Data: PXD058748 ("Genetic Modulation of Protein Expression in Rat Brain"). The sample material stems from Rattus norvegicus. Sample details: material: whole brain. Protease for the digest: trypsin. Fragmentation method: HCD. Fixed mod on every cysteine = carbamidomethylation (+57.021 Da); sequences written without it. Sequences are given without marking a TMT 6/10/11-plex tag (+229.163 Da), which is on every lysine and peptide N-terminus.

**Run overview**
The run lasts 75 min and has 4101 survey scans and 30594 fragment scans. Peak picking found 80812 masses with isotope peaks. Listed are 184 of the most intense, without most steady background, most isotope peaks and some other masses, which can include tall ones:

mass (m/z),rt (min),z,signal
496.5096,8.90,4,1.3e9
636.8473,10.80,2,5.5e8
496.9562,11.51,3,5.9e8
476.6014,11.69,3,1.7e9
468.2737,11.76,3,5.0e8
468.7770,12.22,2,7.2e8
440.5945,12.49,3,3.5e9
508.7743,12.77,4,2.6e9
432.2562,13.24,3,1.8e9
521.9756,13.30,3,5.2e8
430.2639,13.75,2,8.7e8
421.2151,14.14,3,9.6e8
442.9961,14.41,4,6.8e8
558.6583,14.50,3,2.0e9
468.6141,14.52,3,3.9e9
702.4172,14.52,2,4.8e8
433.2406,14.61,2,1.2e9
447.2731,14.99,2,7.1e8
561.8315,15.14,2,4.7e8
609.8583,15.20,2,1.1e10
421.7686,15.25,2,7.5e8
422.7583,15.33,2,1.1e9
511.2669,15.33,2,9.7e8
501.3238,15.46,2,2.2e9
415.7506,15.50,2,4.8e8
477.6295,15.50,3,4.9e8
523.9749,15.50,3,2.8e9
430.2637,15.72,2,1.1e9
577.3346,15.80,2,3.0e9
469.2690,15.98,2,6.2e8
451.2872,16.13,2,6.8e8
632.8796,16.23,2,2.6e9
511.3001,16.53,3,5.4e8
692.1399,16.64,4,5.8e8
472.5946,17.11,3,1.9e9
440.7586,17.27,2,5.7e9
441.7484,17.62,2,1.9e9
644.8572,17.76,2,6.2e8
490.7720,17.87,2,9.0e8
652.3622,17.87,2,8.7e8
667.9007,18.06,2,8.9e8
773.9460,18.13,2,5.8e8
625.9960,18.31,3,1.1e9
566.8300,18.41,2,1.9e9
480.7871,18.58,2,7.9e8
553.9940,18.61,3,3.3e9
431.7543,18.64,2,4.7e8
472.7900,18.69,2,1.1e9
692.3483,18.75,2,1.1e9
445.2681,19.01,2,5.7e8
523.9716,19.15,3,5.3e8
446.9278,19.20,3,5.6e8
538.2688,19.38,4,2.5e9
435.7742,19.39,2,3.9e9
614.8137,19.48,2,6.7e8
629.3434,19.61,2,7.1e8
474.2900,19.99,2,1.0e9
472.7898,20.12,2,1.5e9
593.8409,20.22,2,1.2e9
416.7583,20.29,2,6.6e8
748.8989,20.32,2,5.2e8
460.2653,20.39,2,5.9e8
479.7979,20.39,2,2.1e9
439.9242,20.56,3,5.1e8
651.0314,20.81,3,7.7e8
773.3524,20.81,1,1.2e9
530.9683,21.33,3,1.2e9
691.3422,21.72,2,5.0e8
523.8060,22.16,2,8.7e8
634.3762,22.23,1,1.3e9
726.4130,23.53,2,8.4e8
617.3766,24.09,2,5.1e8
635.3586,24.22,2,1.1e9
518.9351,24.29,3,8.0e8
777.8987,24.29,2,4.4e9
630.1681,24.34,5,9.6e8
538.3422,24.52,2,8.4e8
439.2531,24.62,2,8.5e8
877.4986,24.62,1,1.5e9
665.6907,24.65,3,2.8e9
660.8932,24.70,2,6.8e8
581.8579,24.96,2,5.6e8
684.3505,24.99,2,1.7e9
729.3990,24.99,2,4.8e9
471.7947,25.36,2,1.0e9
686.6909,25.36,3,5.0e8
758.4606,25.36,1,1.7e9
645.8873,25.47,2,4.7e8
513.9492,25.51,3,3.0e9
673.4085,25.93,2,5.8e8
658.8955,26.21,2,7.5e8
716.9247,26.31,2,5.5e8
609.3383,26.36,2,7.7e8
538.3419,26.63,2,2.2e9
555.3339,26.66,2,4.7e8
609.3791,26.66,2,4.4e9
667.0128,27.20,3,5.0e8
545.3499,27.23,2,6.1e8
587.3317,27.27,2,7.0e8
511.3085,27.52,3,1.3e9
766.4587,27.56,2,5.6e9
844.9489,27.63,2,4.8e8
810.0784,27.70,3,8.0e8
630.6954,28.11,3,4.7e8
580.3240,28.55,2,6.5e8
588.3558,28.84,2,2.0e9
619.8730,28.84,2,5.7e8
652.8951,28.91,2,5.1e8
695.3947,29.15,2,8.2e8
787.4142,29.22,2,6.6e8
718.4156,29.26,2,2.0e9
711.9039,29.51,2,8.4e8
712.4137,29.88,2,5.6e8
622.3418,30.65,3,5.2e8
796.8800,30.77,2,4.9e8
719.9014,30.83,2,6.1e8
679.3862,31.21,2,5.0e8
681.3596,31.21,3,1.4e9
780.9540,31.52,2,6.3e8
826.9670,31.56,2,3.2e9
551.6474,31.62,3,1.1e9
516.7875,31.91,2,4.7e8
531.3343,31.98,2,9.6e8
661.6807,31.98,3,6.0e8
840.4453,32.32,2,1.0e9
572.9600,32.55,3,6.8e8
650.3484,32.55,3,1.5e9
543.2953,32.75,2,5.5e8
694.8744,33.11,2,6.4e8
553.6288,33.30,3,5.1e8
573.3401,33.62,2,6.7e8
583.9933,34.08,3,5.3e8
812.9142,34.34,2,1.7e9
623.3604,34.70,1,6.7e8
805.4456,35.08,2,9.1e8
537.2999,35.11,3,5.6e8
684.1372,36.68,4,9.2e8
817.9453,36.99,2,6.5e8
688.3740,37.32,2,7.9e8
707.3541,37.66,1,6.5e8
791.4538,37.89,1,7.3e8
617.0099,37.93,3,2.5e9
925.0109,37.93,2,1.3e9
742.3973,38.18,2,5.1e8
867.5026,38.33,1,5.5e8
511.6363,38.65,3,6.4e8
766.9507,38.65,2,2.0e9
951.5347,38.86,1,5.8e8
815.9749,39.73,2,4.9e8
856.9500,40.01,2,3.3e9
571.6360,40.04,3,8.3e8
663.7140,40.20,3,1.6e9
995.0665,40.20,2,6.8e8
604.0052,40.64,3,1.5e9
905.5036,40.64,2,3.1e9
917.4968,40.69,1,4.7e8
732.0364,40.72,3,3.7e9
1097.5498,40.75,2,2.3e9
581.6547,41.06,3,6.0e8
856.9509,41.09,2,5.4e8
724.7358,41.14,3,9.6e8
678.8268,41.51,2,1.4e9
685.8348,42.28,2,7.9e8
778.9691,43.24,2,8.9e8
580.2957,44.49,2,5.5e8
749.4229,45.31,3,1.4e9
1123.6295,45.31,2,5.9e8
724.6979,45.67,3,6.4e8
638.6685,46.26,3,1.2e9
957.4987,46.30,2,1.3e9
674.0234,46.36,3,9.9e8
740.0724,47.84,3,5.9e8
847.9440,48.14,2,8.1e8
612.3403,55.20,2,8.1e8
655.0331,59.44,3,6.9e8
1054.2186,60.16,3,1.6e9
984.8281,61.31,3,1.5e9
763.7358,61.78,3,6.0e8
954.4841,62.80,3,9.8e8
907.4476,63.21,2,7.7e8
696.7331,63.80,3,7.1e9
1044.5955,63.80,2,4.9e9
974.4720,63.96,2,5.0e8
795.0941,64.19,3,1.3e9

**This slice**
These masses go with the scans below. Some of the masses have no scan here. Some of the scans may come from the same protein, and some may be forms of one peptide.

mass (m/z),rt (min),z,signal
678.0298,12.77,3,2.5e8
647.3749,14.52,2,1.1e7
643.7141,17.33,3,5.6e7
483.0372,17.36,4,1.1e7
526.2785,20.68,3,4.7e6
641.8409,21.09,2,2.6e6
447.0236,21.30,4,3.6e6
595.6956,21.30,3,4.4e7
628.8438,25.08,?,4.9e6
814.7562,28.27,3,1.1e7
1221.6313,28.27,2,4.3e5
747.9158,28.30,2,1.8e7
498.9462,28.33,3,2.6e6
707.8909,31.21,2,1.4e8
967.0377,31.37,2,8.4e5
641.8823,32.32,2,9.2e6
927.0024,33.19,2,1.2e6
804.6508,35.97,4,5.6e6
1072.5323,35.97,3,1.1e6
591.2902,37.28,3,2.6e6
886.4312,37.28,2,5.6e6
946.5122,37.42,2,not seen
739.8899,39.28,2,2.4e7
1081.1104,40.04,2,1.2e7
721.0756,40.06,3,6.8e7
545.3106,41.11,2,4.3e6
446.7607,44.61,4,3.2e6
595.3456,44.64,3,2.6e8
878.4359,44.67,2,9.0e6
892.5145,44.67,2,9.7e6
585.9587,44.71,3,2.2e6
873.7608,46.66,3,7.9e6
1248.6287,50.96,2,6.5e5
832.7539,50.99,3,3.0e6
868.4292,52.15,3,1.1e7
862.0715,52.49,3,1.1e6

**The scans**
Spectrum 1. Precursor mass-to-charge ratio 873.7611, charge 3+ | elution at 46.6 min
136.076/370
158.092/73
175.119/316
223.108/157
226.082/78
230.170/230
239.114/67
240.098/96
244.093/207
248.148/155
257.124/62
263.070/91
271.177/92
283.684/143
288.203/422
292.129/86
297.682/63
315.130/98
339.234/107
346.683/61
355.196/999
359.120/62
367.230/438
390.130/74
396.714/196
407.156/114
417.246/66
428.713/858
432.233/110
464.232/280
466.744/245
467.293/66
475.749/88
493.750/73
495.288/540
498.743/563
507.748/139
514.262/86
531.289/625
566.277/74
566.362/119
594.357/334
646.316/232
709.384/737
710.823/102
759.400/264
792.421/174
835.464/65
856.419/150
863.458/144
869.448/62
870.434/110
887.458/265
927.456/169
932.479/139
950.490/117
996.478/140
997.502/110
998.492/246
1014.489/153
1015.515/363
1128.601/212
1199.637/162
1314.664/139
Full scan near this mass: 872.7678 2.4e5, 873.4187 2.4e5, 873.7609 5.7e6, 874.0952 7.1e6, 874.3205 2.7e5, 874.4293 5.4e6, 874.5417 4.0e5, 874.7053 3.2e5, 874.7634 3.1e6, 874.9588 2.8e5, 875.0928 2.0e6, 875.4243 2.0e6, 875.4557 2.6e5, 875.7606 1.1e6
Peak assignments:
ion	m/z
y1 +R	175.119
y2 +L	288.203
y3 +E	417.246
y4 +N	531.289
y5 +D	646.316
y6 +L	759.400
y7 +Q	887.458
y8 +Q	1015.515
y9 +I	1128.601
y10 +A	1199.637
y11 +D	1314.664
b1 +H	367.230
b2 +Q	495.288
b2 2+	248.148
b3 +V	594.357
b3 2+	297.682
b4 +D	709.384
b4 2+	355.196
b5 +M[+15.9949]	856.419
b5 2+	428.713
b6 +A	927.456
b6 2+	464.232
b7 +S	1014.489
b7 2+	507.748
b10 2+ +YQD	710.823
y1-NH3	158.092
y2-NH3	271.177
y4-NH3	514.262
y7-H2O	869.448
y7-NH3	870.434
y8-H2O	997.502
y8-NH3	998.492
b4-NH3 2+	346.683
b5-CH4SO	792.421
b6-CH4SO	863.458
b7-CH4SO	950.490
b7-H2O	996.478
b7-H2O 2+	498.743
a1	339.234
a2	467.293
a3	566.362
int QD	244.093
int QQ	257.124
int DM[+15.9949]	263.070
int YQ	292.129
int QDA	315.130
int DNE	359.120
int YQD	407.156
Y immonium	136.076
whole tag	230.170
Ranking:
#1 HQVDM[+15.9949]ASYQDAIQQLDNELR (prob. 99%)

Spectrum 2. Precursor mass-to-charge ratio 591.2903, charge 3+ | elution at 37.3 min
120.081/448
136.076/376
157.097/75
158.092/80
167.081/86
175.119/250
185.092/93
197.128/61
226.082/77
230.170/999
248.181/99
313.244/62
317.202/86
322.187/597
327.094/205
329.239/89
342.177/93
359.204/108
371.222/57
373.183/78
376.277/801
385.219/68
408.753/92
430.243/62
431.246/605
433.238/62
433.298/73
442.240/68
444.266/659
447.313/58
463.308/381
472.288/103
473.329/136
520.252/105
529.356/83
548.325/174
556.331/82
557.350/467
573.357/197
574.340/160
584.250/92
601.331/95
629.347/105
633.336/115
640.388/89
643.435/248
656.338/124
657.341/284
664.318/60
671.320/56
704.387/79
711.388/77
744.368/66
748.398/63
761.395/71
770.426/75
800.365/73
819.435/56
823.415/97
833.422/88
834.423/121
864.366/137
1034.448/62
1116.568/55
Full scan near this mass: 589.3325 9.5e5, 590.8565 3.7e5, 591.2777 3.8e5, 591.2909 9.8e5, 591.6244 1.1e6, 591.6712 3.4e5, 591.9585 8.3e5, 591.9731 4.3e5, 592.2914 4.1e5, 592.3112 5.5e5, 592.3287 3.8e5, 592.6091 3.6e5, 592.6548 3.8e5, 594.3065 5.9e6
Peak assignments:
ion	m/z
y1 +R	175.119
y2 +F	322.187
y4 +M[+15.9949]D	584.250
b1 +V	329.239
b2 +D	444.266
b3 +I	557.350
b4 +M[+15.9949]	704.387
b5 +E	833.422
y1-NH3	158.092
y4-CH4SO	520.252
y5-CH4SO	633.336
y6-CH4SO	761.395
b4-CH4SO	640.388
a3	529.356
F immonium	120.081
whole tag	230.170
Ranking:
#1 VDIM[+15.9949]ENQIM[+15.9949]DFR (prob. 99%)

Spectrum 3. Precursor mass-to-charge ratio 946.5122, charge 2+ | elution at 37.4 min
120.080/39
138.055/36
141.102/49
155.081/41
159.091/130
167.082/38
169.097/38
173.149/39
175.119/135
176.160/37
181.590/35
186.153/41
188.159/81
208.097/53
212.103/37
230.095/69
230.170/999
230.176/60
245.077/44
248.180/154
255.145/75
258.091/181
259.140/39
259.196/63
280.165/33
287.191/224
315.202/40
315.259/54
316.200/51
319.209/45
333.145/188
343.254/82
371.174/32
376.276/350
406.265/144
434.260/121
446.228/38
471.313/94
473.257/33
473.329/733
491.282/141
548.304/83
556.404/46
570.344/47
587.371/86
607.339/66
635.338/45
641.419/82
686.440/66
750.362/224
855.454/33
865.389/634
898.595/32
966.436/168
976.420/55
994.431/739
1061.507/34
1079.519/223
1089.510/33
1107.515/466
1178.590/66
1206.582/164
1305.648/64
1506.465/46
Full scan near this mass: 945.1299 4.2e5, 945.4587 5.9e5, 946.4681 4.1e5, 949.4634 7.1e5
Peak assignments:
ion	m/z
y1 +K	376.276
y2 +P	473.329
y3 +N	587.371
y4 +V	686.440
y6 +LV	898.595
b1 +G	287.191
b2 +F	434.260
b3 +G	491.282
b4 +G	548.304
b5 +S	635.338
b6 +D	750.362
b7 +D	865.389
b8 +E	994.431
b9 +L	1107.515
b10 +V	1206.582
b11 +V	1305.648
y3-NH3	570.344
b8-H2O	976.420
b9-H2O	1089.510
a1	259.196
a2	406.265
a5	607.339
a8	966.436
a9	1079.519
a10	1178.590
int NP	212.103
int DE	245.077
F immonium	120.080
whole tag	230.170
Ranking:
#1 GFGGSDDELVVNPK (prob. 99%)

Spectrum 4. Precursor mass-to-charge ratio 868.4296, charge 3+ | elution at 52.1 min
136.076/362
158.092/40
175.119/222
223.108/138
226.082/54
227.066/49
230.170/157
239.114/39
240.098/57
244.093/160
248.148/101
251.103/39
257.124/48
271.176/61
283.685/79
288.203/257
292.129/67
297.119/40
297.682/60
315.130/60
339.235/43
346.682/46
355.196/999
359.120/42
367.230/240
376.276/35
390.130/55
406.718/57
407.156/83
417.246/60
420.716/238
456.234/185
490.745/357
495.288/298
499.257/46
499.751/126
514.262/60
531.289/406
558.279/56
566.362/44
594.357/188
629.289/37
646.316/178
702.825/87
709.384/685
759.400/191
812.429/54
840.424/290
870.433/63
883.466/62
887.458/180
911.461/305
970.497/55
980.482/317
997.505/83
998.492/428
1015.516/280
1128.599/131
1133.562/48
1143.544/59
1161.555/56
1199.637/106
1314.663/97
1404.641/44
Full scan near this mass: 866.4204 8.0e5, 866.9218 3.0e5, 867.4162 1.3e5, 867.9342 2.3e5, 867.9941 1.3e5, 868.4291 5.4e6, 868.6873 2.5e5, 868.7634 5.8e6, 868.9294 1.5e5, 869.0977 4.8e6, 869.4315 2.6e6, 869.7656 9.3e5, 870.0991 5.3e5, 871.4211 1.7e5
Relative to scan 1, this peptide measures about 15.99 Da lighter. Recurring here: that scan's y4, y5, y6, y7, y8, y9, y10 and y11. Shifted by that mass, divided by the ion's charge: scan 1's b5 to 840.424, b5 2+ to 420.716, b6 to 911.461, b6 2+ to 456.234, b7 to 998.492.
Peak assignments:
ion	m/z
y1 +R	175.119
y2 +L	288.203
y3 +E	417.246
y4 +N	531.289
y5 +D	646.316
y6 +L	759.400
y7 +Q	887.458
y8 +Q	1015.516
y9 +I	1128.599
y10 +A	1199.637
y11 +D	1314.663
b1 +H	367.230
b2 +Q	495.288
b2 2+	248.148
b3 +V	594.357
b3 2+	297.682
b4 +D	709.384
b4 2+	355.196
b5 +M	840.424
b5 2+	420.716
b6 +A	911.461
b6 2+	456.234
b7 +S	998.492
b7 2+	499.751
b8 +Y	1161.555
b10 +QD	1404.641
b10 2+	702.825
y1-NH3	158.092
y2-NH3	271.176
y4-NH3	514.262
y5-NH3	629.289
y7-NH3	870.433
y8-H2O	997.505
y8-H2O 2+	499.257
b4-NH3 2+	346.682
b7-H2O	980.482
b7-H2O 2+	490.745
b8-H2O	1143.544
a1	339.235
a3	566.362
a5	812.429
a6	883.466
a7	970.497
a8	1133.562
int SY-CO	223.108
int QD	244.093
int SY	251.103
int QQ	257.124
int YQ	292.129
int QDA	315.130
int DNE	359.120
int YQD	407.156
Y immonium	136.076
whole tag	230.170
Ranking:
#1 HQVDMASYQDAIQQLDNELR (prob. 99%)

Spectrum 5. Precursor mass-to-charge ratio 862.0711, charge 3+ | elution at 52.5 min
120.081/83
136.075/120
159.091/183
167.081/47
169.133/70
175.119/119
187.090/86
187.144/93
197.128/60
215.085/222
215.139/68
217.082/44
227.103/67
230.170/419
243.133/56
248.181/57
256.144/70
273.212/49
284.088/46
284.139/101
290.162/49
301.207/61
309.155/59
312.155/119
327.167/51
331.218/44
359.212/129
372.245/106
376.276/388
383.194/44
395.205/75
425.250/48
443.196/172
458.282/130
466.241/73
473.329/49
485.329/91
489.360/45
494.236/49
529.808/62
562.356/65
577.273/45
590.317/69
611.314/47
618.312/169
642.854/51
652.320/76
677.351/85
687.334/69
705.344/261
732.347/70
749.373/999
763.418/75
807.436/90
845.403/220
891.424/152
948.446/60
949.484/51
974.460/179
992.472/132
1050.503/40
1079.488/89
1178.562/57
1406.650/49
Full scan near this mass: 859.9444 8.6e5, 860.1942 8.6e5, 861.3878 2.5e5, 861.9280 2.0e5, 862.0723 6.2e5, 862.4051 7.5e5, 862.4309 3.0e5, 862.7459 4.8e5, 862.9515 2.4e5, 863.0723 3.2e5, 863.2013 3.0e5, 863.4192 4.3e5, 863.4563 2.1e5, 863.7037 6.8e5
Peak assignments:
ion	m/z
y1 +R	175.119
y3 +GY	395.205
y4 +A	466.241
y5 +W	652.320
y6 +P	749.373
y9 +NTD	1079.488
y10 +V	1178.562
b1 +E	359.212
b2 +V	458.282
b3 +C	618.312
b4 +S	705.344
b5 +W	891.424
b6 +T	992.472
b10	1406.650
y6-NH3	732.347
b4-H2O	687.334
b6-H2O	974.460
a1	331.218
a3	590.317
a4	677.351
int TL-CO	187.144
int TL-H2O	197.128
int TL	215.139
int TD	217.082
int LE	243.133
int PW-CO	256.144
int PW	284.139
Y immonium	136.075
W immonium	159.091
whole tag	230.170
Ranking:
#1 EVCSWTLEGDVNTDPWAGYR (prob. 99%)

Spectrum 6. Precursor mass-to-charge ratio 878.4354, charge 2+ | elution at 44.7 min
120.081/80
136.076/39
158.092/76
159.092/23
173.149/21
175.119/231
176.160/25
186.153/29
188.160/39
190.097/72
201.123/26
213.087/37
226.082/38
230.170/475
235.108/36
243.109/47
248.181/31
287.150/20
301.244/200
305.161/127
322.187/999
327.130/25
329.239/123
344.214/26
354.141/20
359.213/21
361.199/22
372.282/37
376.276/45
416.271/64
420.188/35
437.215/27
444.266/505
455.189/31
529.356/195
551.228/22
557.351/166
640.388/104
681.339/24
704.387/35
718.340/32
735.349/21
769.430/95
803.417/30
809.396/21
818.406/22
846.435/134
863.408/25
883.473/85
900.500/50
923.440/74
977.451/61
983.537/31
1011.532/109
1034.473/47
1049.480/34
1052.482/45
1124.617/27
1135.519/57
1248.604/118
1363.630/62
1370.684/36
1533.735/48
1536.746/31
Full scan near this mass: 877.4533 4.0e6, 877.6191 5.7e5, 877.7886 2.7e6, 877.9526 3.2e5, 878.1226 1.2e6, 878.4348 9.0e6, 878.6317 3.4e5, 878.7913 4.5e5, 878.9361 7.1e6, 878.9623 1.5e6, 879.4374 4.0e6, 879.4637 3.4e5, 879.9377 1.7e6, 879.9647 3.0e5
Relative to scan 2, the neutral mass is about 15.99 Da lighter. The peaks in common include scan 2's b1, b2, b3, b4, y1 and y2.
Peak assignments:
ion	m/z
y1 +R	175.119
y2 +F	322.187
y3 +D	437.215
y5 +IM	681.339
y6 +Q	809.396
y7 +N	923.440
y8 +E	1052.482
b1 +V	329.239
b2 +D	444.266
b3 +I	557.351
b4 +M[+15.9949]	704.387
y1-NH3	158.092
y2-NH3	305.161
y3-NH3	420.188
y4-NH3	551.228
y8-H2O	1034.473
y9-CH4SO	1135.519
y10-CH4SO	1248.604
y11-CH4SO	1363.630
b4-CH4SO	640.388
b5-CH4SO	769.430
b6-CH4SO	883.473
b7-CH4SO	1011.532
b8-CH4SO	1124.617
b10-CH4SO	1370.684
a1	301.244
a2	416.271
a3	529.356
parent-CH4SO 2+	846.435
int NQ	243.109
F immonium	120.081
whole tag	230.170
Ranking:
#1 VDIM[+15.9949]ENQIMDFR (prob. 99%)

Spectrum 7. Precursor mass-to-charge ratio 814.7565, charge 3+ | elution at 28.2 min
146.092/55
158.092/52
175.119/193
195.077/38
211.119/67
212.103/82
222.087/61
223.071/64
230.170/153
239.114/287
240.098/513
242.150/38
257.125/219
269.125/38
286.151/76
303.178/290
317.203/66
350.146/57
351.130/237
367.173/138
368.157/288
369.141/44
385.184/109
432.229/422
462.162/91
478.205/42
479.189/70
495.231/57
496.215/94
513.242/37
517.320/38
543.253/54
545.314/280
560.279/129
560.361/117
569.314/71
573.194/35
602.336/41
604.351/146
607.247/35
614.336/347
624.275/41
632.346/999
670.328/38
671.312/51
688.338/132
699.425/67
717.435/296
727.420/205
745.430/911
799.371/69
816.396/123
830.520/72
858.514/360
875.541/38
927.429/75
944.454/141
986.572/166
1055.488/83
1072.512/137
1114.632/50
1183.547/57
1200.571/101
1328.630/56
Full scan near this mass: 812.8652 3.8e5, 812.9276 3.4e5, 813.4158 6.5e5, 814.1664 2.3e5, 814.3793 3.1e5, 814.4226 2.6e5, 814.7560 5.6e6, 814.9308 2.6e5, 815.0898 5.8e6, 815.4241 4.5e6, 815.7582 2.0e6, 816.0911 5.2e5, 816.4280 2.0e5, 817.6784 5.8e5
Peak assignments:
ion	m/z
y1 +R	175.119
y2 +Q	303.178
y4 +QE	560.279
y5 +Q	688.338
y6 +Q	816.396
y7 +Q	944.454
y8 +Q	1072.512
y9 +Q	1200.571
y10 +Q	1328.630
b1 +S	317.203
b2 +D	432.229
b3 +L	545.314
b4 +S	632.346
b5 +L	745.430
b6 +I	858.514
b7 +Q	986.572
b8 +Q	1114.632
y1-NH3	158.092
y2-NH3	286.151
y4-NH3	543.253
y5-H2O	670.328
y5-NH3	671.312
y6-NH3	799.371
y7-NH3	927.429
y8-NH3	1055.488
y9-NH3	1183.547
b4-H2O	614.336
b5-H2O	727.420
a3	517.320
a4	604.351
a5	717.435
a6	830.520
int IQ	242.150
int QQ	257.125
int QQQ	385.184
int QQQQ	513.242
whole tag	230.170
Ranking:
#1 SDLSLIQQQQQQQQQEQR (prob. 99%)

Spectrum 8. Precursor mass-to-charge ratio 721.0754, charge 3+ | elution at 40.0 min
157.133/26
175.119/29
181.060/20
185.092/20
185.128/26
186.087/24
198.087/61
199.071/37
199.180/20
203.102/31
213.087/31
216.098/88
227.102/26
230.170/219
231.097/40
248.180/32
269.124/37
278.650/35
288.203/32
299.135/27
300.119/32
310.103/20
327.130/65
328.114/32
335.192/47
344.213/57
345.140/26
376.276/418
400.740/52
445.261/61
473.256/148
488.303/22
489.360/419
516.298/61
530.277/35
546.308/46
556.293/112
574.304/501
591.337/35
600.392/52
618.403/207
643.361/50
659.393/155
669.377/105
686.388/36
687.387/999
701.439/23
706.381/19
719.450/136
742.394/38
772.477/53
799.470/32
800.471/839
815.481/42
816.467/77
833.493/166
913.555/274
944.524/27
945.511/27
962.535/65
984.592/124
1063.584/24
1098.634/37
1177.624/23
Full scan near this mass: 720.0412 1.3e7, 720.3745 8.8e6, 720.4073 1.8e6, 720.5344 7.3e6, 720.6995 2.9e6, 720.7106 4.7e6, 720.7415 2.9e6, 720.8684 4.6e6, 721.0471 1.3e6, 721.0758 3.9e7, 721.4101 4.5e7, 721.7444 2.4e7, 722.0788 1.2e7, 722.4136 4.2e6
Peak assignments:
ion	m/z
y1 +K	376.276
y2 +L	489.360
y3 +E	618.403
y4 +T	719.450
y5 +N	833.493
y6 +E	962.535
y7 +T	1063.584
y8 +N	1177.624
b1 +N	344.213
b2 +E	473.256
b3 +T	574.304
b4 +I	687.387
b5 +I	800.471
b6 +L	913.555
b7 +A	984.592
b8 +N	1098.634
y3-H2O	600.392
y4-H2O	701.439
y5-H2O	815.481
y5-NH3	816.467
y6-H2O	944.524
y6-NH3	945.511
b3-H2O	556.293
b4-H2O	669.377
a2	445.261
a3	546.308
a4	659.393
a5	772.477
int LA-CO	157.133
int LA	185.128
int AN	186.087
int NT-H2O	198.087
int ET-CO	203.102
int ET-H2O	213.087
int NT	216.098
int ET	231.097
int NTE-H2O	327.130
int NTE	345.140
whole tag	230.170
Ranking:
#1 NETIILANTENTELK (prob. 99%)

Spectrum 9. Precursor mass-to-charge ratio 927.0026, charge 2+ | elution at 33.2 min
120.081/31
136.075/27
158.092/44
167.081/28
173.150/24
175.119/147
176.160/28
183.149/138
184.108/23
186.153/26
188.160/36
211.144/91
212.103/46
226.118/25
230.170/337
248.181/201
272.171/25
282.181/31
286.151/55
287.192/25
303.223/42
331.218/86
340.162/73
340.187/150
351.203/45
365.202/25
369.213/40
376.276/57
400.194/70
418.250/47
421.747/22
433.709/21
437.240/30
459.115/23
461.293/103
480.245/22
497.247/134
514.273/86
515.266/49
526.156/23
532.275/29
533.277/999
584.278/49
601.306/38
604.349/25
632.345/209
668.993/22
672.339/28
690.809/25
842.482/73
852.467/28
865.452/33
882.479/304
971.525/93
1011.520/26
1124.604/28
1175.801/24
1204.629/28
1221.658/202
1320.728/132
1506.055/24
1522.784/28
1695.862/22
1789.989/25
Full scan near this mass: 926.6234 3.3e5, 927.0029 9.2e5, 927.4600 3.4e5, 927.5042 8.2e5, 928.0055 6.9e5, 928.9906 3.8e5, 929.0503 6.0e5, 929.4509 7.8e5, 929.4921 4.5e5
Peak assignments:
ion	m/z
y1 +R	175.119
y4 +PNQ	514.273
y5 +S	601.306
y6 +A	672.339
y8 +PL	882.479
y9 +E	1011.520
y10 +L	1124.604
y11 +P	1221.658
y12 +V	1320.728
y14 +SD	1522.784
b1 +T	331.218
b2 +S	418.250
b3 +D	533.277
b4 +V	632.345
b6 +PL	842.482
b7 +E	971.525
y1-NH3	158.092
y2-NH3	286.151
y3-NH3	400.194
y4-NH3	497.247
y5-NH3	584.278
y8-NH3	865.452
y11-NH3	1204.629
b3-H2O	515.266
a1	303.223
a4	604.349
int PL-CO	183.149
int PN-CO	184.108
int PL	211.144
int PN	212.103
int PLA	282.181
int PNQ	340.162
int PLE	340.187
int PLAS	369.213
int PLEP	437.240
whole tag	230.170
Ranking:
#1 TSDVPLEPLASPNQR (prob. 99%)

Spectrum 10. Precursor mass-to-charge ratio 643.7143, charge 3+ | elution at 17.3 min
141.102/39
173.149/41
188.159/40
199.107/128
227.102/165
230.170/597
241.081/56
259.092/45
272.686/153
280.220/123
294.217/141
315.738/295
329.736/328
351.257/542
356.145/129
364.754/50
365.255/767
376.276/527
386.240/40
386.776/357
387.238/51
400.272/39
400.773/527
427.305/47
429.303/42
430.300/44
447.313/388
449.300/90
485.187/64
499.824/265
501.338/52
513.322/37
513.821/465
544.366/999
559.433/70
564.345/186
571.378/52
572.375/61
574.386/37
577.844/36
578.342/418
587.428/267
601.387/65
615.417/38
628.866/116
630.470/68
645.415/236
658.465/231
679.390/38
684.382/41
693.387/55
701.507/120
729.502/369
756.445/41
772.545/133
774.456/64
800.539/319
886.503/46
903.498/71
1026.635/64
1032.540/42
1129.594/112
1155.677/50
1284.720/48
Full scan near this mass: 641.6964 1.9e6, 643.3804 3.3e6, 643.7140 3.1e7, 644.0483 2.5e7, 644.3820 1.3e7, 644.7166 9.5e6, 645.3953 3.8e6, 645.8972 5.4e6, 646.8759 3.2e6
Peak assignments:
ion	m/z
y1 +K	376.276
y2 +A	447.313
y3 +P	544.366
y3 2+	272.686
y4 +T	645.415
y5 +E	774.456
y6 +E	903.498
y7 +E	1032.540
y8 +P	1129.594
b1 +K	587.428
b1 2+	294.217
b2 +A	658.465
b2 2+	329.736
b3 +A	729.502
b3 2+	365.255
b4 +A	800.539
b4 2+	400.773
b5 2+ +P	449.300
b6 +E	1026.635
b6 2+	513.821
b7 +E	1155.677
b7 2+	578.342
b8 +E	1284.720
b9 2+ +T	693.387
y2-H2O	429.303
y5-H2O	756.445
b9-H2O 2+	684.382
a1	559.433
a2	630.470
a3	701.507
a4	772.545
int TP	199.107
int PE	227.102
int EE-H2O	241.081
int EE	259.092
int PEE	356.145
int PEEE	485.187
whole tag	230.170
Ranking:
#1 KAAAPEEETPAK (prob. 99%)

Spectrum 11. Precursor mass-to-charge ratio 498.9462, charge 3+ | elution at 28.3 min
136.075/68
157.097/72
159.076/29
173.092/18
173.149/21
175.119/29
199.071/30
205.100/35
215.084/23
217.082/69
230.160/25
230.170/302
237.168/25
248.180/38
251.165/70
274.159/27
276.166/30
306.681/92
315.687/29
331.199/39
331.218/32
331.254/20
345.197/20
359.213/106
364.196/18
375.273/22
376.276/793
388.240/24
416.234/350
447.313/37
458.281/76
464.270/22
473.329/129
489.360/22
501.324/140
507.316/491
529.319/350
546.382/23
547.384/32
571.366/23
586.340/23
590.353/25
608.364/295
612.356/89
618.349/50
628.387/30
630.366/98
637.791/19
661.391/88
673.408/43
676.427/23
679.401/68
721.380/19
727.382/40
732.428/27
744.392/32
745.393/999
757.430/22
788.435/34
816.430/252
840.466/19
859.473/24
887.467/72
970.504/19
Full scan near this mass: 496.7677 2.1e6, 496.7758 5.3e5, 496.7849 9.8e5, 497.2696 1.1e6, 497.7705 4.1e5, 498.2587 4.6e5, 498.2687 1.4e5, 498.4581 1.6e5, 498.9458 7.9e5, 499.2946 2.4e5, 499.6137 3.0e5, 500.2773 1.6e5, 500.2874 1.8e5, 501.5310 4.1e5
Peak assignments:
ion	m/z
y1 +K	376.276
y2 +M	507.316
y3 +T	608.364
y4 +A	679.401
b1 +E	359.213
b2 +G	416.234
b3 +I	529.319
b4 +T	630.366
b5 +D	745.393
b6 +A	816.430
b7 +A	887.467
y3-H2O	590.353
y4-H2O	661.391
y4-H2O 2+	331.199
y5-H2O	732.428
b4-H2O	612.356
b5-H2O	727.382
b8-H2O	970.504
a1	331.218
a2	388.240
a3	501.324
a6	788.435
a7	859.473
int AT	173.092
int TD-H2O	199.071
int TD	217.082
whole tag	230.170
Ranking:
#1 EGITDAATMK (prob. 99%)

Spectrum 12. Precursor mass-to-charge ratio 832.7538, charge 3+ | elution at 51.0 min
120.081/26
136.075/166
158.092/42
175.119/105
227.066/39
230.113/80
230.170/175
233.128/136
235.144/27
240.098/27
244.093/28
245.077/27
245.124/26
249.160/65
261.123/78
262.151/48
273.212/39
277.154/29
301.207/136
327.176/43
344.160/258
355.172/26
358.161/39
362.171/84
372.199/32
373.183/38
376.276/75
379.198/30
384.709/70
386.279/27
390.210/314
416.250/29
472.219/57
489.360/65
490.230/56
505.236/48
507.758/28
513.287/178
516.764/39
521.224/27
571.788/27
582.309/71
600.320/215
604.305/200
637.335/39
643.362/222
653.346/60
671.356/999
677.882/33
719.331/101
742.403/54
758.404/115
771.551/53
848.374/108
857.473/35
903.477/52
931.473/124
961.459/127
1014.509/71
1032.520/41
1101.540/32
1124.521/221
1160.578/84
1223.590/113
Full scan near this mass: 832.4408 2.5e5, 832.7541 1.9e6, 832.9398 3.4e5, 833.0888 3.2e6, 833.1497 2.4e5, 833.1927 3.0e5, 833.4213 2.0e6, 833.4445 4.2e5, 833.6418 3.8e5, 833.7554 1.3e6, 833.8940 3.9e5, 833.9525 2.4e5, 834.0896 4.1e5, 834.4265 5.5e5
Peak assignments:
ion	m/z
y1 +R	175.119
y2 +S	262.151
y3 +Q	390.210
y4 +D	505.236
y5 +V	604.305
y6 +D	719.331
y7 +E	848.374
y8 +L	961.459
y9 +Y	1124.521
y10 +V	1223.590
b1 +A	301.207
b3 +PD	513.287
b4 +S	600.320
b5 +A	671.356
b7 +PY	931.473
b8 +T	1032.520
b9 +Q	1160.578
y1-NH3	158.092
y2-NH3	245.124
y3-H2O	372.199
y3-NH3	373.183
b4-H2O	582.309
b5-H2O	653.346
b8-H2O	1014.509
a1	273.212
a5	643.362
a7	903.477
int ED-H2O	227.066
int TQ	230.113
int PY-CO	233.128
int DQ	244.093
int ED	245.077
int YL-CO	249.160
int PY	261.123
int YL	277.154
int PYT-H2O	344.160
int LED	358.161
int PYT	362.171
int PYTQ	490.230
int YLED	521.224
Y immonium	136.075
whole tag	230.170
Ranking:
#1 APDSAPYTQLVYLEDVDQSR (prob. 99%)

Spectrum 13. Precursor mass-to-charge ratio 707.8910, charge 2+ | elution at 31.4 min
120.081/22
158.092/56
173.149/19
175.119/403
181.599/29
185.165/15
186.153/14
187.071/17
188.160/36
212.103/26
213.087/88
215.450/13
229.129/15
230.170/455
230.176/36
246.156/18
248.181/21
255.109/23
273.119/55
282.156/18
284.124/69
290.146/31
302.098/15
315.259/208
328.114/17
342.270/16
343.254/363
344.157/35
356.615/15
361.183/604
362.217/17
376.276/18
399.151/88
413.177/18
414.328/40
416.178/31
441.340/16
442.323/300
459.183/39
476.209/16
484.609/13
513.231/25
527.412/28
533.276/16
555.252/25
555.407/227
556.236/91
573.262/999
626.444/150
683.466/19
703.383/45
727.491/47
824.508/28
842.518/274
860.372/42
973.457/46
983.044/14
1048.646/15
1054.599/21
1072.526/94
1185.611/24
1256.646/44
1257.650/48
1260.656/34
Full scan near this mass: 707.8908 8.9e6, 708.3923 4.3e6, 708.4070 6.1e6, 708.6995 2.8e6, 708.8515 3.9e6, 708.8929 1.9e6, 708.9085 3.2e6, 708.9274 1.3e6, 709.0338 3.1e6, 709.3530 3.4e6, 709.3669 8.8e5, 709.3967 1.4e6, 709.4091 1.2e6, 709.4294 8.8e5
Peak assignments:
ion	m/z
y1 +R	175.119
y2 +D	290.146
y3 +A	361.183
y4 +D	476.209
y5 +P	573.262
y8 +ATD	860.372
y9 +L	973.457
y10 +V	1072.526
b1 +I	343.254
b2 +V	442.323
b3 +L	555.407
b4 +A	626.444
b5 +T	727.491
b6 +D	842.518
b8 +PD	1054.599
y1-NH3	158.092
y2-NH3	273.119
y3-NH3	344.157
y4-NH3	459.183
y5-H2O	555.252
y5-NH3	556.236
b6-H2O	824.508
a1	315.259
a2	414.328
a3	527.412
int DA	187.071
int DP	213.087
int PDA	284.124
int DAD	302.098
int DPD	328.114
int DPDA	399.151
whole tag	230.170
Ranking:
#1 IVLATDPDADR (prob. 99%)

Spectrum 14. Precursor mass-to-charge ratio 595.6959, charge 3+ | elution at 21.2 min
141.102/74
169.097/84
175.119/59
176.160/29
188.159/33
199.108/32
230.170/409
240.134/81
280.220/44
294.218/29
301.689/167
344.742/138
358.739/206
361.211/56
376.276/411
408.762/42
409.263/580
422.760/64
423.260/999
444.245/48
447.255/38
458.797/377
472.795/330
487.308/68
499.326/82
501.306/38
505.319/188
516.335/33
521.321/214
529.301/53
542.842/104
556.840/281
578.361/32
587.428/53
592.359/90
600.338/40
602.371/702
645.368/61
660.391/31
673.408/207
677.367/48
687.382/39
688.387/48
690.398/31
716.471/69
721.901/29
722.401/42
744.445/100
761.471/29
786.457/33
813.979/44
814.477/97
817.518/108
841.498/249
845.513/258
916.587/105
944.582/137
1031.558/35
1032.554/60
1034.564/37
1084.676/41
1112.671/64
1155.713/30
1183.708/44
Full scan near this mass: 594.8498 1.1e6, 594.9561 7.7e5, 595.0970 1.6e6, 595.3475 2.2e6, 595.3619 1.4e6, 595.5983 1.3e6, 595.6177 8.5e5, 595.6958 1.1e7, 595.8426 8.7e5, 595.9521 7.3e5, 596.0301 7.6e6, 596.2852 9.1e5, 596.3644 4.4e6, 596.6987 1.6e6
Peak assignments:
ion	m/z
y1 +K	376.276
y2 +E	505.319
y3 +P	602.371
y3 2+	301.689
y4 +A	673.408
y5 +A	744.445
y6 +P	841.498
b1 +K	587.428
b1 2+	294.218
b2 +E	716.471
b2 2+	358.739
b3 +E	845.513
b3 2+	423.260
b4 +V	944.582
b4 2+	472.795
b5 2+ +P	521.321
b6 +A	1112.671
b6 2+	556.840
b7 +A	1183.708
b7 2+	592.359
y2-H2O	487.308
a3	817.518
a4	916.587
a6	1084.676
a7	1155.713
int PA-CO	141.102
int PA	169.097
int PAA	240.134
whole tag	230.170
Ranking:
#1 KEEVPAAPEK (prob. 99%)

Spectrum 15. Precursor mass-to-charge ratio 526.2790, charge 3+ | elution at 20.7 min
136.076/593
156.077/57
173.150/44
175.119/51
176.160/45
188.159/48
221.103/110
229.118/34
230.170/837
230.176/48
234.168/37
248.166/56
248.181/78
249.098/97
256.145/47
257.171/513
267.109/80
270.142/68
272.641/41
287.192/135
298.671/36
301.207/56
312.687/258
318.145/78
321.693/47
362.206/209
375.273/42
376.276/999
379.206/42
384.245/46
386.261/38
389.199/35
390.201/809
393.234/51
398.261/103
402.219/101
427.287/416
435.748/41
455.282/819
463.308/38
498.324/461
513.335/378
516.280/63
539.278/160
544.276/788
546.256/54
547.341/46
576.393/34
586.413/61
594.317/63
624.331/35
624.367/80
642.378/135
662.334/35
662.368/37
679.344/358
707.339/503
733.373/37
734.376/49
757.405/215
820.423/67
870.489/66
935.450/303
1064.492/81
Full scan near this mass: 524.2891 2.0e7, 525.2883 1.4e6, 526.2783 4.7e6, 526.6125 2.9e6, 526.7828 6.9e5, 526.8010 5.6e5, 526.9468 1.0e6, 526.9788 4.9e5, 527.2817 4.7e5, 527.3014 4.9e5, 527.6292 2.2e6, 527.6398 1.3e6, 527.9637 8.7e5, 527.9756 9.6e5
Peak assignments:
ion	m/z
y1 +K	376.276
y2 +H	513.335
y2 2+	257.171
y3 +E	642.378
y3 2+	321.693
y4 +D	757.405
y4 2+	379.206
y5 +L	870.489
y5 2+	435.748
y8 2+ +PGY	594.317
b1 +C	390.201
b3 +PG	544.276
b4 +Y	707.339
b5 +L	820.423
b6 +D	935.450
b7 +E	1064.492
y3-H2O	624.367
y3-H2O 2+	312.687
a1	362.206
a3	516.280
a4	679.344
int LD	229.118
int EH-H2O	249.098
int EH	267.109
int PGY	318.145
int PGYLD	546.256
Y immonium	136.076
whole tag	230.170
Ranking:
#1 CPGYLDEHK (prob. 99%)

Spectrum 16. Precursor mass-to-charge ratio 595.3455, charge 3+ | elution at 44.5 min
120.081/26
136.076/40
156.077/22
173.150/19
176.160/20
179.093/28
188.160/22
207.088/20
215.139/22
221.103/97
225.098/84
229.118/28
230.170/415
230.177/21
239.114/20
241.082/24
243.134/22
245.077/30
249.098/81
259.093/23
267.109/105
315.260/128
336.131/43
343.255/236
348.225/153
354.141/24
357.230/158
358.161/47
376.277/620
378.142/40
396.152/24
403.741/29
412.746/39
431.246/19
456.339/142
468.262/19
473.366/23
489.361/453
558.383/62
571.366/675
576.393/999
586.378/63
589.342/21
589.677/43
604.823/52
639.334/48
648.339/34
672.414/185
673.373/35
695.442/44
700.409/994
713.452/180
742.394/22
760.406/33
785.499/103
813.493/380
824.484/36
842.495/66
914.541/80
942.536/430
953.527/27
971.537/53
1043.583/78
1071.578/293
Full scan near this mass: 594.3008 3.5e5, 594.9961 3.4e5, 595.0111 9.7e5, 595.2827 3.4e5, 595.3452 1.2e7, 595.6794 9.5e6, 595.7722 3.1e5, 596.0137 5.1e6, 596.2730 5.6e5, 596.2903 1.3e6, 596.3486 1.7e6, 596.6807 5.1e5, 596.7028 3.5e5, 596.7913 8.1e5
Peak assignments:
ion	m/z
y1 +K	376.277
y2 +I	489.361
y3 +S	576.393
y4 +H	713.452
y4 2+	357.230
y5 +E	842.495
y6 +E	971.537
b1 +I	343.255
b2 +L	456.339
b3 +D	571.366
b4 +E	700.409
b5 +I	813.493
b6 +E	942.536
b7 +E	1071.578
b8 2+ +H	604.823
b9 2+ +S	648.339
y3-H2O	558.383
y4-H2O	695.442
y4-H2O 2+	348.225
y5-H2O	824.484
y5-H2O 2+	412.746
y6-H2O	953.527
b9-H2O 2+	639.334
a1	315.260
a4	672.414
a5	785.499
a6	914.541
a7	1043.583
parent-H2O 3+	589.342
int HS-H2O	207.088
int EI-CO	215.139
int HS	225.098
int LD	229.118
int EH-CO	239.114
int EE-H2O	241.082
int EI	243.134
int DE	245.077
int EH-H2O	249.098
int EE	259.093
int EH	267.109
int EHS-H2O	336.131
int EHS	354.141
int LDE	358.161
int EEH-H2O	378.142
int EEH	396.152
whole tag	230.170
parent-H2O 3+ iso1	589.677
Ranking:
#1 ILDEIEEHSIK (prob. 99%)

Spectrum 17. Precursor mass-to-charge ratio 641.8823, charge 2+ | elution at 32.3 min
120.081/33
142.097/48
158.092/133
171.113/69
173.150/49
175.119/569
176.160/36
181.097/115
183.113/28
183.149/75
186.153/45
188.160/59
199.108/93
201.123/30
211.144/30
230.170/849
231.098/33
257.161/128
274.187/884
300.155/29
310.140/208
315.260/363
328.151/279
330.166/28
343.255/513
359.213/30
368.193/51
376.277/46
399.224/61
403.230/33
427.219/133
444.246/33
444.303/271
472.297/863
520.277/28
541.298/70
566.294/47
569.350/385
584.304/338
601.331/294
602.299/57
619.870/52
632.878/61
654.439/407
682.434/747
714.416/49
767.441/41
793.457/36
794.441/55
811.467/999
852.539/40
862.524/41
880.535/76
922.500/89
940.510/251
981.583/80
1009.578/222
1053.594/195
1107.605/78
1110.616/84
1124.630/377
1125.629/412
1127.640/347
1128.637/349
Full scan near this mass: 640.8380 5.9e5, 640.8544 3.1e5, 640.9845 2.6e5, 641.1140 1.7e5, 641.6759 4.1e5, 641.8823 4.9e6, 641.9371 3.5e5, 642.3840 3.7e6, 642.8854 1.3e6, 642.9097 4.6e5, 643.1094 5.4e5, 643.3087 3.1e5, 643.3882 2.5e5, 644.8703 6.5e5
Peak assignments:
ion	m/z
y1 +R	175.119
y2 +V	274.187
y3 +E	403.230
y5 +PT	601.331
y6 +I	714.416
y7 +P	811.467
y8 +E	940.510
b1 +L	343.255
b2 +E	472.297
b3 +P	569.350
b4 +I	682.434
b6 +PT	880.535
b7 +E	1009.578
y1-NH3	158.092
y2-NH3	257.161
y5-NH3	584.304
y7-H2O	793.457
y7-NH3	794.441
y8-H2O	922.500
b6-H2O	862.524
a1	315.260
a2	444.303
a4	654.439
a6	852.539
a7	981.583
parent-H2O 2+	632.878
int PT-CO	171.113
int PT-H2O	181.097
int PI-CO	183.149
int PT	199.108
int PI	211.144
int TE	231.098
int PTE-H2O	310.140
int PTE	328.151
int TEV	330.166
int PTEV	427.219
whole tag	230.170
Ranking:
#1 LEPIPTEVR (prob. 99%)

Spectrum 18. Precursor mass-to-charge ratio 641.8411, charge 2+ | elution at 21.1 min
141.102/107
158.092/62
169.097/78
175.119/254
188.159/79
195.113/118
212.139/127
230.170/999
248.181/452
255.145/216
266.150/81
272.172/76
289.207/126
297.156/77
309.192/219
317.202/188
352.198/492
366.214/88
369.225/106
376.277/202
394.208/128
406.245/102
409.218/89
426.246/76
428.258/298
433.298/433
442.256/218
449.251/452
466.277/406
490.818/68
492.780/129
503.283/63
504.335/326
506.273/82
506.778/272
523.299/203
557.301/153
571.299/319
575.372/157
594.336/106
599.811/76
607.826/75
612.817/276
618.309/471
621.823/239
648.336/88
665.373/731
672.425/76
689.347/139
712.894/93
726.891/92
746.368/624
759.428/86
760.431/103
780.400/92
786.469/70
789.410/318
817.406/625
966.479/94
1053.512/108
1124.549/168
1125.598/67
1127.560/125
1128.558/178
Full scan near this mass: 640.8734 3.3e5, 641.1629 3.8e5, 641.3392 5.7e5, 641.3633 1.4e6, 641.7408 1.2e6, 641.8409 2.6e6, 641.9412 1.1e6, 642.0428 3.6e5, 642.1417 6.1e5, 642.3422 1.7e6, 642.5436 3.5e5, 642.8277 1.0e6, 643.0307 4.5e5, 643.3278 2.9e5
Peak assignments:
ion	m/z
y1 +R	175.119
y2 +P	272.172
y3 +P	369.225
y6 +PAQ	665.373
y7 +D	780.400
y8 +W	966.479
b1 +S	317.202
b2 +W	503.283
b3 +D	618.309
y1-NH3	158.092
y2-NH3	255.145
y3-NH3	352.198
a1	289.207
int PAQ	297.156
int PAQP	394.208
whole tag	230.170
Ranking:
#1 SWDPAQPPR (prob. 95%)

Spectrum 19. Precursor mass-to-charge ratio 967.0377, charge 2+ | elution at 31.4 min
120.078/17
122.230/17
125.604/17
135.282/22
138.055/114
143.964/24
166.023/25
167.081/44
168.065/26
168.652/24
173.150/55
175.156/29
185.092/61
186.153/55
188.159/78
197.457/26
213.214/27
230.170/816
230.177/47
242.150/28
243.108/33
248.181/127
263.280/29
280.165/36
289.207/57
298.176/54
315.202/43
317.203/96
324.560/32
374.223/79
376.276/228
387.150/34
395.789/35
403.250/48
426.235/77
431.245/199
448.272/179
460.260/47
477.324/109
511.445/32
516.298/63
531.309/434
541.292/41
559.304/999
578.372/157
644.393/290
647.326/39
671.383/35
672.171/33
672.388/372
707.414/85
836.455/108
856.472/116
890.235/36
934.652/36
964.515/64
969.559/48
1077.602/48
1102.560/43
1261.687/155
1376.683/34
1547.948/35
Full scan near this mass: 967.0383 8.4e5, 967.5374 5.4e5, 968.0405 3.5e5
Peak assignments:
ion	m/z
y1 +K	376.276
y2 +T	477.324
y3 +T	578.372
y4 +E	707.414
y5 +E	836.455
y6 +Q	964.515
y7 +L	1077.602
y9 +PS	1261.687
b1 +S	317.203
b2 +G	374.223
b3 +G	431.245
b4 +Q	559.304
b5 +L	672.388
b7 +PS	856.472
b8 +L	969.559
b4-H2O	541.292
a1	289.207
a3	403.250
a4	531.309
a5	644.393
int PS-H2O	167.081
int PS	185.092
int QL	242.150
int GGQ	243.108
int LPS-H2O	280.165
int LPS	298.176
int QEE	387.150
int QLPS	426.235
whole tag	230.170
Ranking:
#1 SGGQLPSLQEETTK (prob. 99%)

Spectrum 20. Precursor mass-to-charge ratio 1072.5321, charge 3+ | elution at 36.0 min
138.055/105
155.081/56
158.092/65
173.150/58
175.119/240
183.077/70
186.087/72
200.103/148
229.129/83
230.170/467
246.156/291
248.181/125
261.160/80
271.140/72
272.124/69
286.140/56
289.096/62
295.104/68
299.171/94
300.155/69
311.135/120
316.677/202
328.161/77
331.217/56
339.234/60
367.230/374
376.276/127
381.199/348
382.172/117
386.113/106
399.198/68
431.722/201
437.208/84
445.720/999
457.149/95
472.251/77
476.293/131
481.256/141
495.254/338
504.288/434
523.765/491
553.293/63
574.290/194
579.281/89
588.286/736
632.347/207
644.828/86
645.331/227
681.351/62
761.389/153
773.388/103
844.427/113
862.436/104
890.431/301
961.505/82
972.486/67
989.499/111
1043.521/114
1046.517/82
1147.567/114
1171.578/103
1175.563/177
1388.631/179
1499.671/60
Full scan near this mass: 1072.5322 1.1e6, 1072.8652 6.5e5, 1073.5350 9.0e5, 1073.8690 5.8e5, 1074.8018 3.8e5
Peak assignments:
ion	m/z
y1 +R	175.119
y2 +A	246.156
y5 +QAE	574.290
y6 +A	645.331
y7 +Q	773.388
y8 +A	844.427
y9 +Q	972.486
y10 +A	1043.521
y12 +GA	1171.578
y14 +GC	1388.631
b1 +H	367.230
b2 +H	504.288
b3 +Q	632.347
b3 2+	316.677
b4 +E	761.389
b4 2+	381.199
b5 +E	890.431
b5 2+	445.720
b6 +V	989.499
b6 2+	495.254
b7 +G	1046.517
b7 2+	523.765
b8 +E	1175.563
b8 2+	588.286
b9 2+ +L	644.828
y1-NH3	158.092
y2-NH3	229.129
y15-NH3	1499.671
b5-NH3 2+	437.208
b8-H2O 2+	579.281
a1	339.234
a2	476.293
a5	862.436
a6	961.505
a8	1147.567
int GQ	186.087
int AQ	200.103
int AAQ	271.140
int AEA	272.124
int EVG	286.140
int CGA	289.096
int LGQ	299.171
int GEL	300.155
int QAQ	328.161
int AQAQ	399.198
whole tag	230.170
Ranking:
#1 HHQEEVGELLGQIQGCGAAQAQAQAEAR (prob. 99%)

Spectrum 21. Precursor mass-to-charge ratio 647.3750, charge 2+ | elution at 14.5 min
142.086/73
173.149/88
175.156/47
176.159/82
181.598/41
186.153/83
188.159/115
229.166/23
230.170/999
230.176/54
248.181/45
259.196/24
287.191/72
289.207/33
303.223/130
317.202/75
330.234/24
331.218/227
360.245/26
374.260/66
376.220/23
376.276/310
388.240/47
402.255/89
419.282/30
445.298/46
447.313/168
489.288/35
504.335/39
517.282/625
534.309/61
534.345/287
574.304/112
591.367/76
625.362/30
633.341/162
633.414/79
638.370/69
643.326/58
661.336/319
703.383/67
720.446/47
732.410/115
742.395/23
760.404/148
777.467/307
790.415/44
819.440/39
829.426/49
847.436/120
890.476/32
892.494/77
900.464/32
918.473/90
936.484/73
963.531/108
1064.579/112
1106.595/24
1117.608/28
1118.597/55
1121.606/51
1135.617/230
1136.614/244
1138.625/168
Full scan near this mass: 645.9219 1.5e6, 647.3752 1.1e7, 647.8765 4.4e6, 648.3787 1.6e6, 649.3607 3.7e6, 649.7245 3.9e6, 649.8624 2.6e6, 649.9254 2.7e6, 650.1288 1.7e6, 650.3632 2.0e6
Peak assignments:
ion	m/z
y1 +K	376.276
y2 +A	447.313
y3 +S	534.345
y4 +V	633.414
y5 +S	720.446
y6 +G	777.467
y7 +D	892.494
y8 +A	963.531
b1 +T	331.218
b2 +A	402.255
b3 +D	517.282
b4 +G	574.304
b5 +S	661.336
b6 +V	760.404
b7 +S	847.436
b8 +A	918.473
b5-H2O	643.326
b6-H2O	742.395
b7-H2O	829.426
b8-H2O	900.464
a1	303.223
a2	374.260
a3	489.288
a5	633.341
a6	732.410
a7	819.440
a8	890.476
parent-H2O 2+	638.370
whole tag	230.170
Ranking:
#1 TADGSVSAK (prob. 99%)

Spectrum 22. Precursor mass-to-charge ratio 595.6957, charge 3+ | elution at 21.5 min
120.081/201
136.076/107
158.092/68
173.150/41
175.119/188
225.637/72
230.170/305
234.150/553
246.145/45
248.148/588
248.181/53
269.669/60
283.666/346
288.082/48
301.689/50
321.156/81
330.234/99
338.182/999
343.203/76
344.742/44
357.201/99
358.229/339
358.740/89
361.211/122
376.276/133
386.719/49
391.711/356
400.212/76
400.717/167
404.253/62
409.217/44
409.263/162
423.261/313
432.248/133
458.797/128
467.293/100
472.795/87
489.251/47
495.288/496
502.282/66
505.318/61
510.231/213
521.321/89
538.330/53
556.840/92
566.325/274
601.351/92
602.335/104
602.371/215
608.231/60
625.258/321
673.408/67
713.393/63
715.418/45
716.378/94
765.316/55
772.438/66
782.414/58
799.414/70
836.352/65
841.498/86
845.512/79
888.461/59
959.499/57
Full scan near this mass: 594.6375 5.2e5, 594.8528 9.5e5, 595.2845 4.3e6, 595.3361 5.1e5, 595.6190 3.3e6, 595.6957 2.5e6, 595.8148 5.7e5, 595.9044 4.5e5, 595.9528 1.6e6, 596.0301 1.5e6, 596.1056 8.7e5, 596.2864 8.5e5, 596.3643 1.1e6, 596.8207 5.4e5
Same precursor as scan 14 and at about the same time. Recurring here: that scan's b5 2+, b6 2+, y1, y2, y3, y3 2+, y4 and y6.
Peak assignments:
ion	m/z
y1 +K	376.276
y2 +E	505.318
y3 +P	602.371
y3 2+	301.689
y4 +A	673.408
y6 +PA	841.498
b2 2+ +KE	358.740
b3 +E	845.512
b3 2+	423.261
b4 2+ +V	472.795
b5 2+ +P	521.321
b6 2+ +A	556.840
whole tag	230.170
Ranking:
#1 KEEVPAAPEK (prob. 90%)

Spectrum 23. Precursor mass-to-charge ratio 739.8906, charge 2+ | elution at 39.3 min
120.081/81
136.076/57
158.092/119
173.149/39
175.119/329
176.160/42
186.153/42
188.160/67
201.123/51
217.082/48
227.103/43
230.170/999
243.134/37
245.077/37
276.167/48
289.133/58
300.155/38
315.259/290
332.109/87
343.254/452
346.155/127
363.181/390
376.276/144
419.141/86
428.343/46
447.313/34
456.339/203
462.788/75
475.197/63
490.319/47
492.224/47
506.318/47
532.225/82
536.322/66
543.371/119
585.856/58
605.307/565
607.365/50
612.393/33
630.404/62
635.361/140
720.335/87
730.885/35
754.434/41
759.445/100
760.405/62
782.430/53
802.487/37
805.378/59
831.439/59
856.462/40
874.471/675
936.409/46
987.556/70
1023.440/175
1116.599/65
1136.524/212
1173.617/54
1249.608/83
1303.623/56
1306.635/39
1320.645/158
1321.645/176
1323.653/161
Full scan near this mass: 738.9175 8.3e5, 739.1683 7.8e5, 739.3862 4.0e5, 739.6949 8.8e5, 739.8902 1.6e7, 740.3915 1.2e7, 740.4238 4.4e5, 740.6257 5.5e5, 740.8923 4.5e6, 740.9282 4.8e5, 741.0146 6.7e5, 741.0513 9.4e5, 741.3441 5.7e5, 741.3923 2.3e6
Peak assignments:
ion	m/z
y1 +R	175.119
y3 +GM	363.181
y4 +E	492.224
y5 +I	605.307
y6 +D	720.335
y8 +SE	936.409
y9 +S	1023.440
y10 +L	1136.524
b1 +L	343.254
b2 +L	456.339
b3 +S	543.371
b4 +S	630.404
b5 +E	759.445
b6 +D	874.471
b7 +I	987.556
b8 +E	1116.599
b9 +G	1173.617
y1-NH3	158.092
y2-NH3	289.133
y3-NH3	346.155
y4-NH3	475.197
b4-H2O	612.393
b6-H2O	856.462
a1	315.259
a2	428.343
parent-H2O 2+	730.885
int LS	201.123
int SE	217.082
int IE	243.134
int ED	245.077
int IEG	300.155
int SED	332.109
int SSED	419.141
whole tag	230.170
Ranking:
#1 LLSSEDIEGMR (prob. 99%)

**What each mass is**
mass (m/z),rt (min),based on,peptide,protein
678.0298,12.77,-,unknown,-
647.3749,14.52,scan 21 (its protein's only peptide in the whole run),TADGSVSAK,Olfm2 (rests on one peptide)
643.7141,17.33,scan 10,KAAAPEEETPAK,Nefh
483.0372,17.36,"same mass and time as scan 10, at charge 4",KAAAPEEETPAK,Nefh
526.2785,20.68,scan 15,CPGYLDEHK,Vps13a
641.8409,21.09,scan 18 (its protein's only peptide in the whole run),SWDPAQPPR,Cyp2d26 (rests on one peptide)
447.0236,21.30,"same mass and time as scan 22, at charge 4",KEEVPAAPEK,Nefh
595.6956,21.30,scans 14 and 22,KEEVPAAPEK,Nefh
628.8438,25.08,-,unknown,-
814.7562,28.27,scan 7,SDLSLIQQQQQQQQQEQR,Fam171b
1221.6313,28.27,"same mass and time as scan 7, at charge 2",SDLSLIQQQQQQQQQEQR,Fam171b
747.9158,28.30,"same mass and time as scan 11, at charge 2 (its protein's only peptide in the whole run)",EGITDAATMK,Akt3 (rests on one peptide)
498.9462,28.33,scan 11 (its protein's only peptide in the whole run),EGITDAATMK,Akt3 (rests on one peptide)
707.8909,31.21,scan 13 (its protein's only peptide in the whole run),IVLATDPDADR,Pgm2l1 (rests on one peptide)
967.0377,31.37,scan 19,SGGQLPSLQEETTK,Fam171a1
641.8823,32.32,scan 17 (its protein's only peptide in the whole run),LEPIPTEVR,Abca1 (rests on one peptide)
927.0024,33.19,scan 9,TSDVPLEPLASPNQR,Fam171a1
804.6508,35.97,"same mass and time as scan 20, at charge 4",HHQEEVGELLGQIQGCGAAQAQAQAEAR,Nefh
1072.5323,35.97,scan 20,HHQEEVGELLGQIQGCGAAQAQAQAEAR,Nefh
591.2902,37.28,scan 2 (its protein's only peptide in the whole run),VDIM[+15.9949]ENQIM[+15.9949]DFR,Gstm5 (rests on one peptide)
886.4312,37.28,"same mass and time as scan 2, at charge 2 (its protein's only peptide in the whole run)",VDIM[+15.9949]ENQIM[+15.9949]DFR,Gstm5 (rests on one peptide)
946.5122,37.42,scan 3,GFGGSDDELVVNPK,Depdc5
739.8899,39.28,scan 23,LLSSEDIEGMR,Metap1
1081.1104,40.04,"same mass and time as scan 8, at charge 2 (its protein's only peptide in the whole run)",NETIILANTENTELK,Twf1 (rests on one peptide)
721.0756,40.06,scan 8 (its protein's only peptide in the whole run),NETIILANTENTELK,Twf1 (rests on one peptide)
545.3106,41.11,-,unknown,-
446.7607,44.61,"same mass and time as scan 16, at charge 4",ILDEIEEHSIK,Septin2
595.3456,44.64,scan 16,ILDEIEEHSIK,Septin2
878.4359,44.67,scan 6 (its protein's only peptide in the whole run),VDIM[+15.9949]ENQIMDFR,Gstm5 (rests on one peptide)
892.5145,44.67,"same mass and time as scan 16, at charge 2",ILDEIEEHSIK,Septin2
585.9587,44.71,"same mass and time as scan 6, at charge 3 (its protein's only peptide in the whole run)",VDIM[+15.9949]ENQIMDFR,Gstm5 (rests on one peptide)
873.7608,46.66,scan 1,HQVDM[+15.9949]ASYQDAIQQLDNELR,Nefh
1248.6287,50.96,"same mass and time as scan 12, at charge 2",APDSAPYTQLVYLEDVDQSR,Fam171a1
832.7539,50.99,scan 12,APDSAPYTQLVYLEDVDQSR,Fam171a1
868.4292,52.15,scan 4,HQVDMASYQDAIQQLDNELR,Nefh
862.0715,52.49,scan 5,EVCSWTLEGDVNTDPWAGYR,Metap1

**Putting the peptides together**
- Scans 1, 4, 10, 14, 20 and 22: 4 peptides of Neurofilament heavy polypeptide (Nefh, P16884). These scans cover residues 229-256, 349-368, 950-961 and 993-1002 of its 1072 residues.
- Scans 5 and 23: 2 peptides of Methionine aminopeptidase (Metap1, D3ZE72). These scans cover residues 95-114 and 162-172 of its 418 residues.
- Scans 9, 12 and 19: 3 peptides of Family with sequence similarity 171, member A1 (Fam171a1, A0ABK0M7I5). These scans cover residues 797-816, 842-855 and 857-871 of its 911 residues.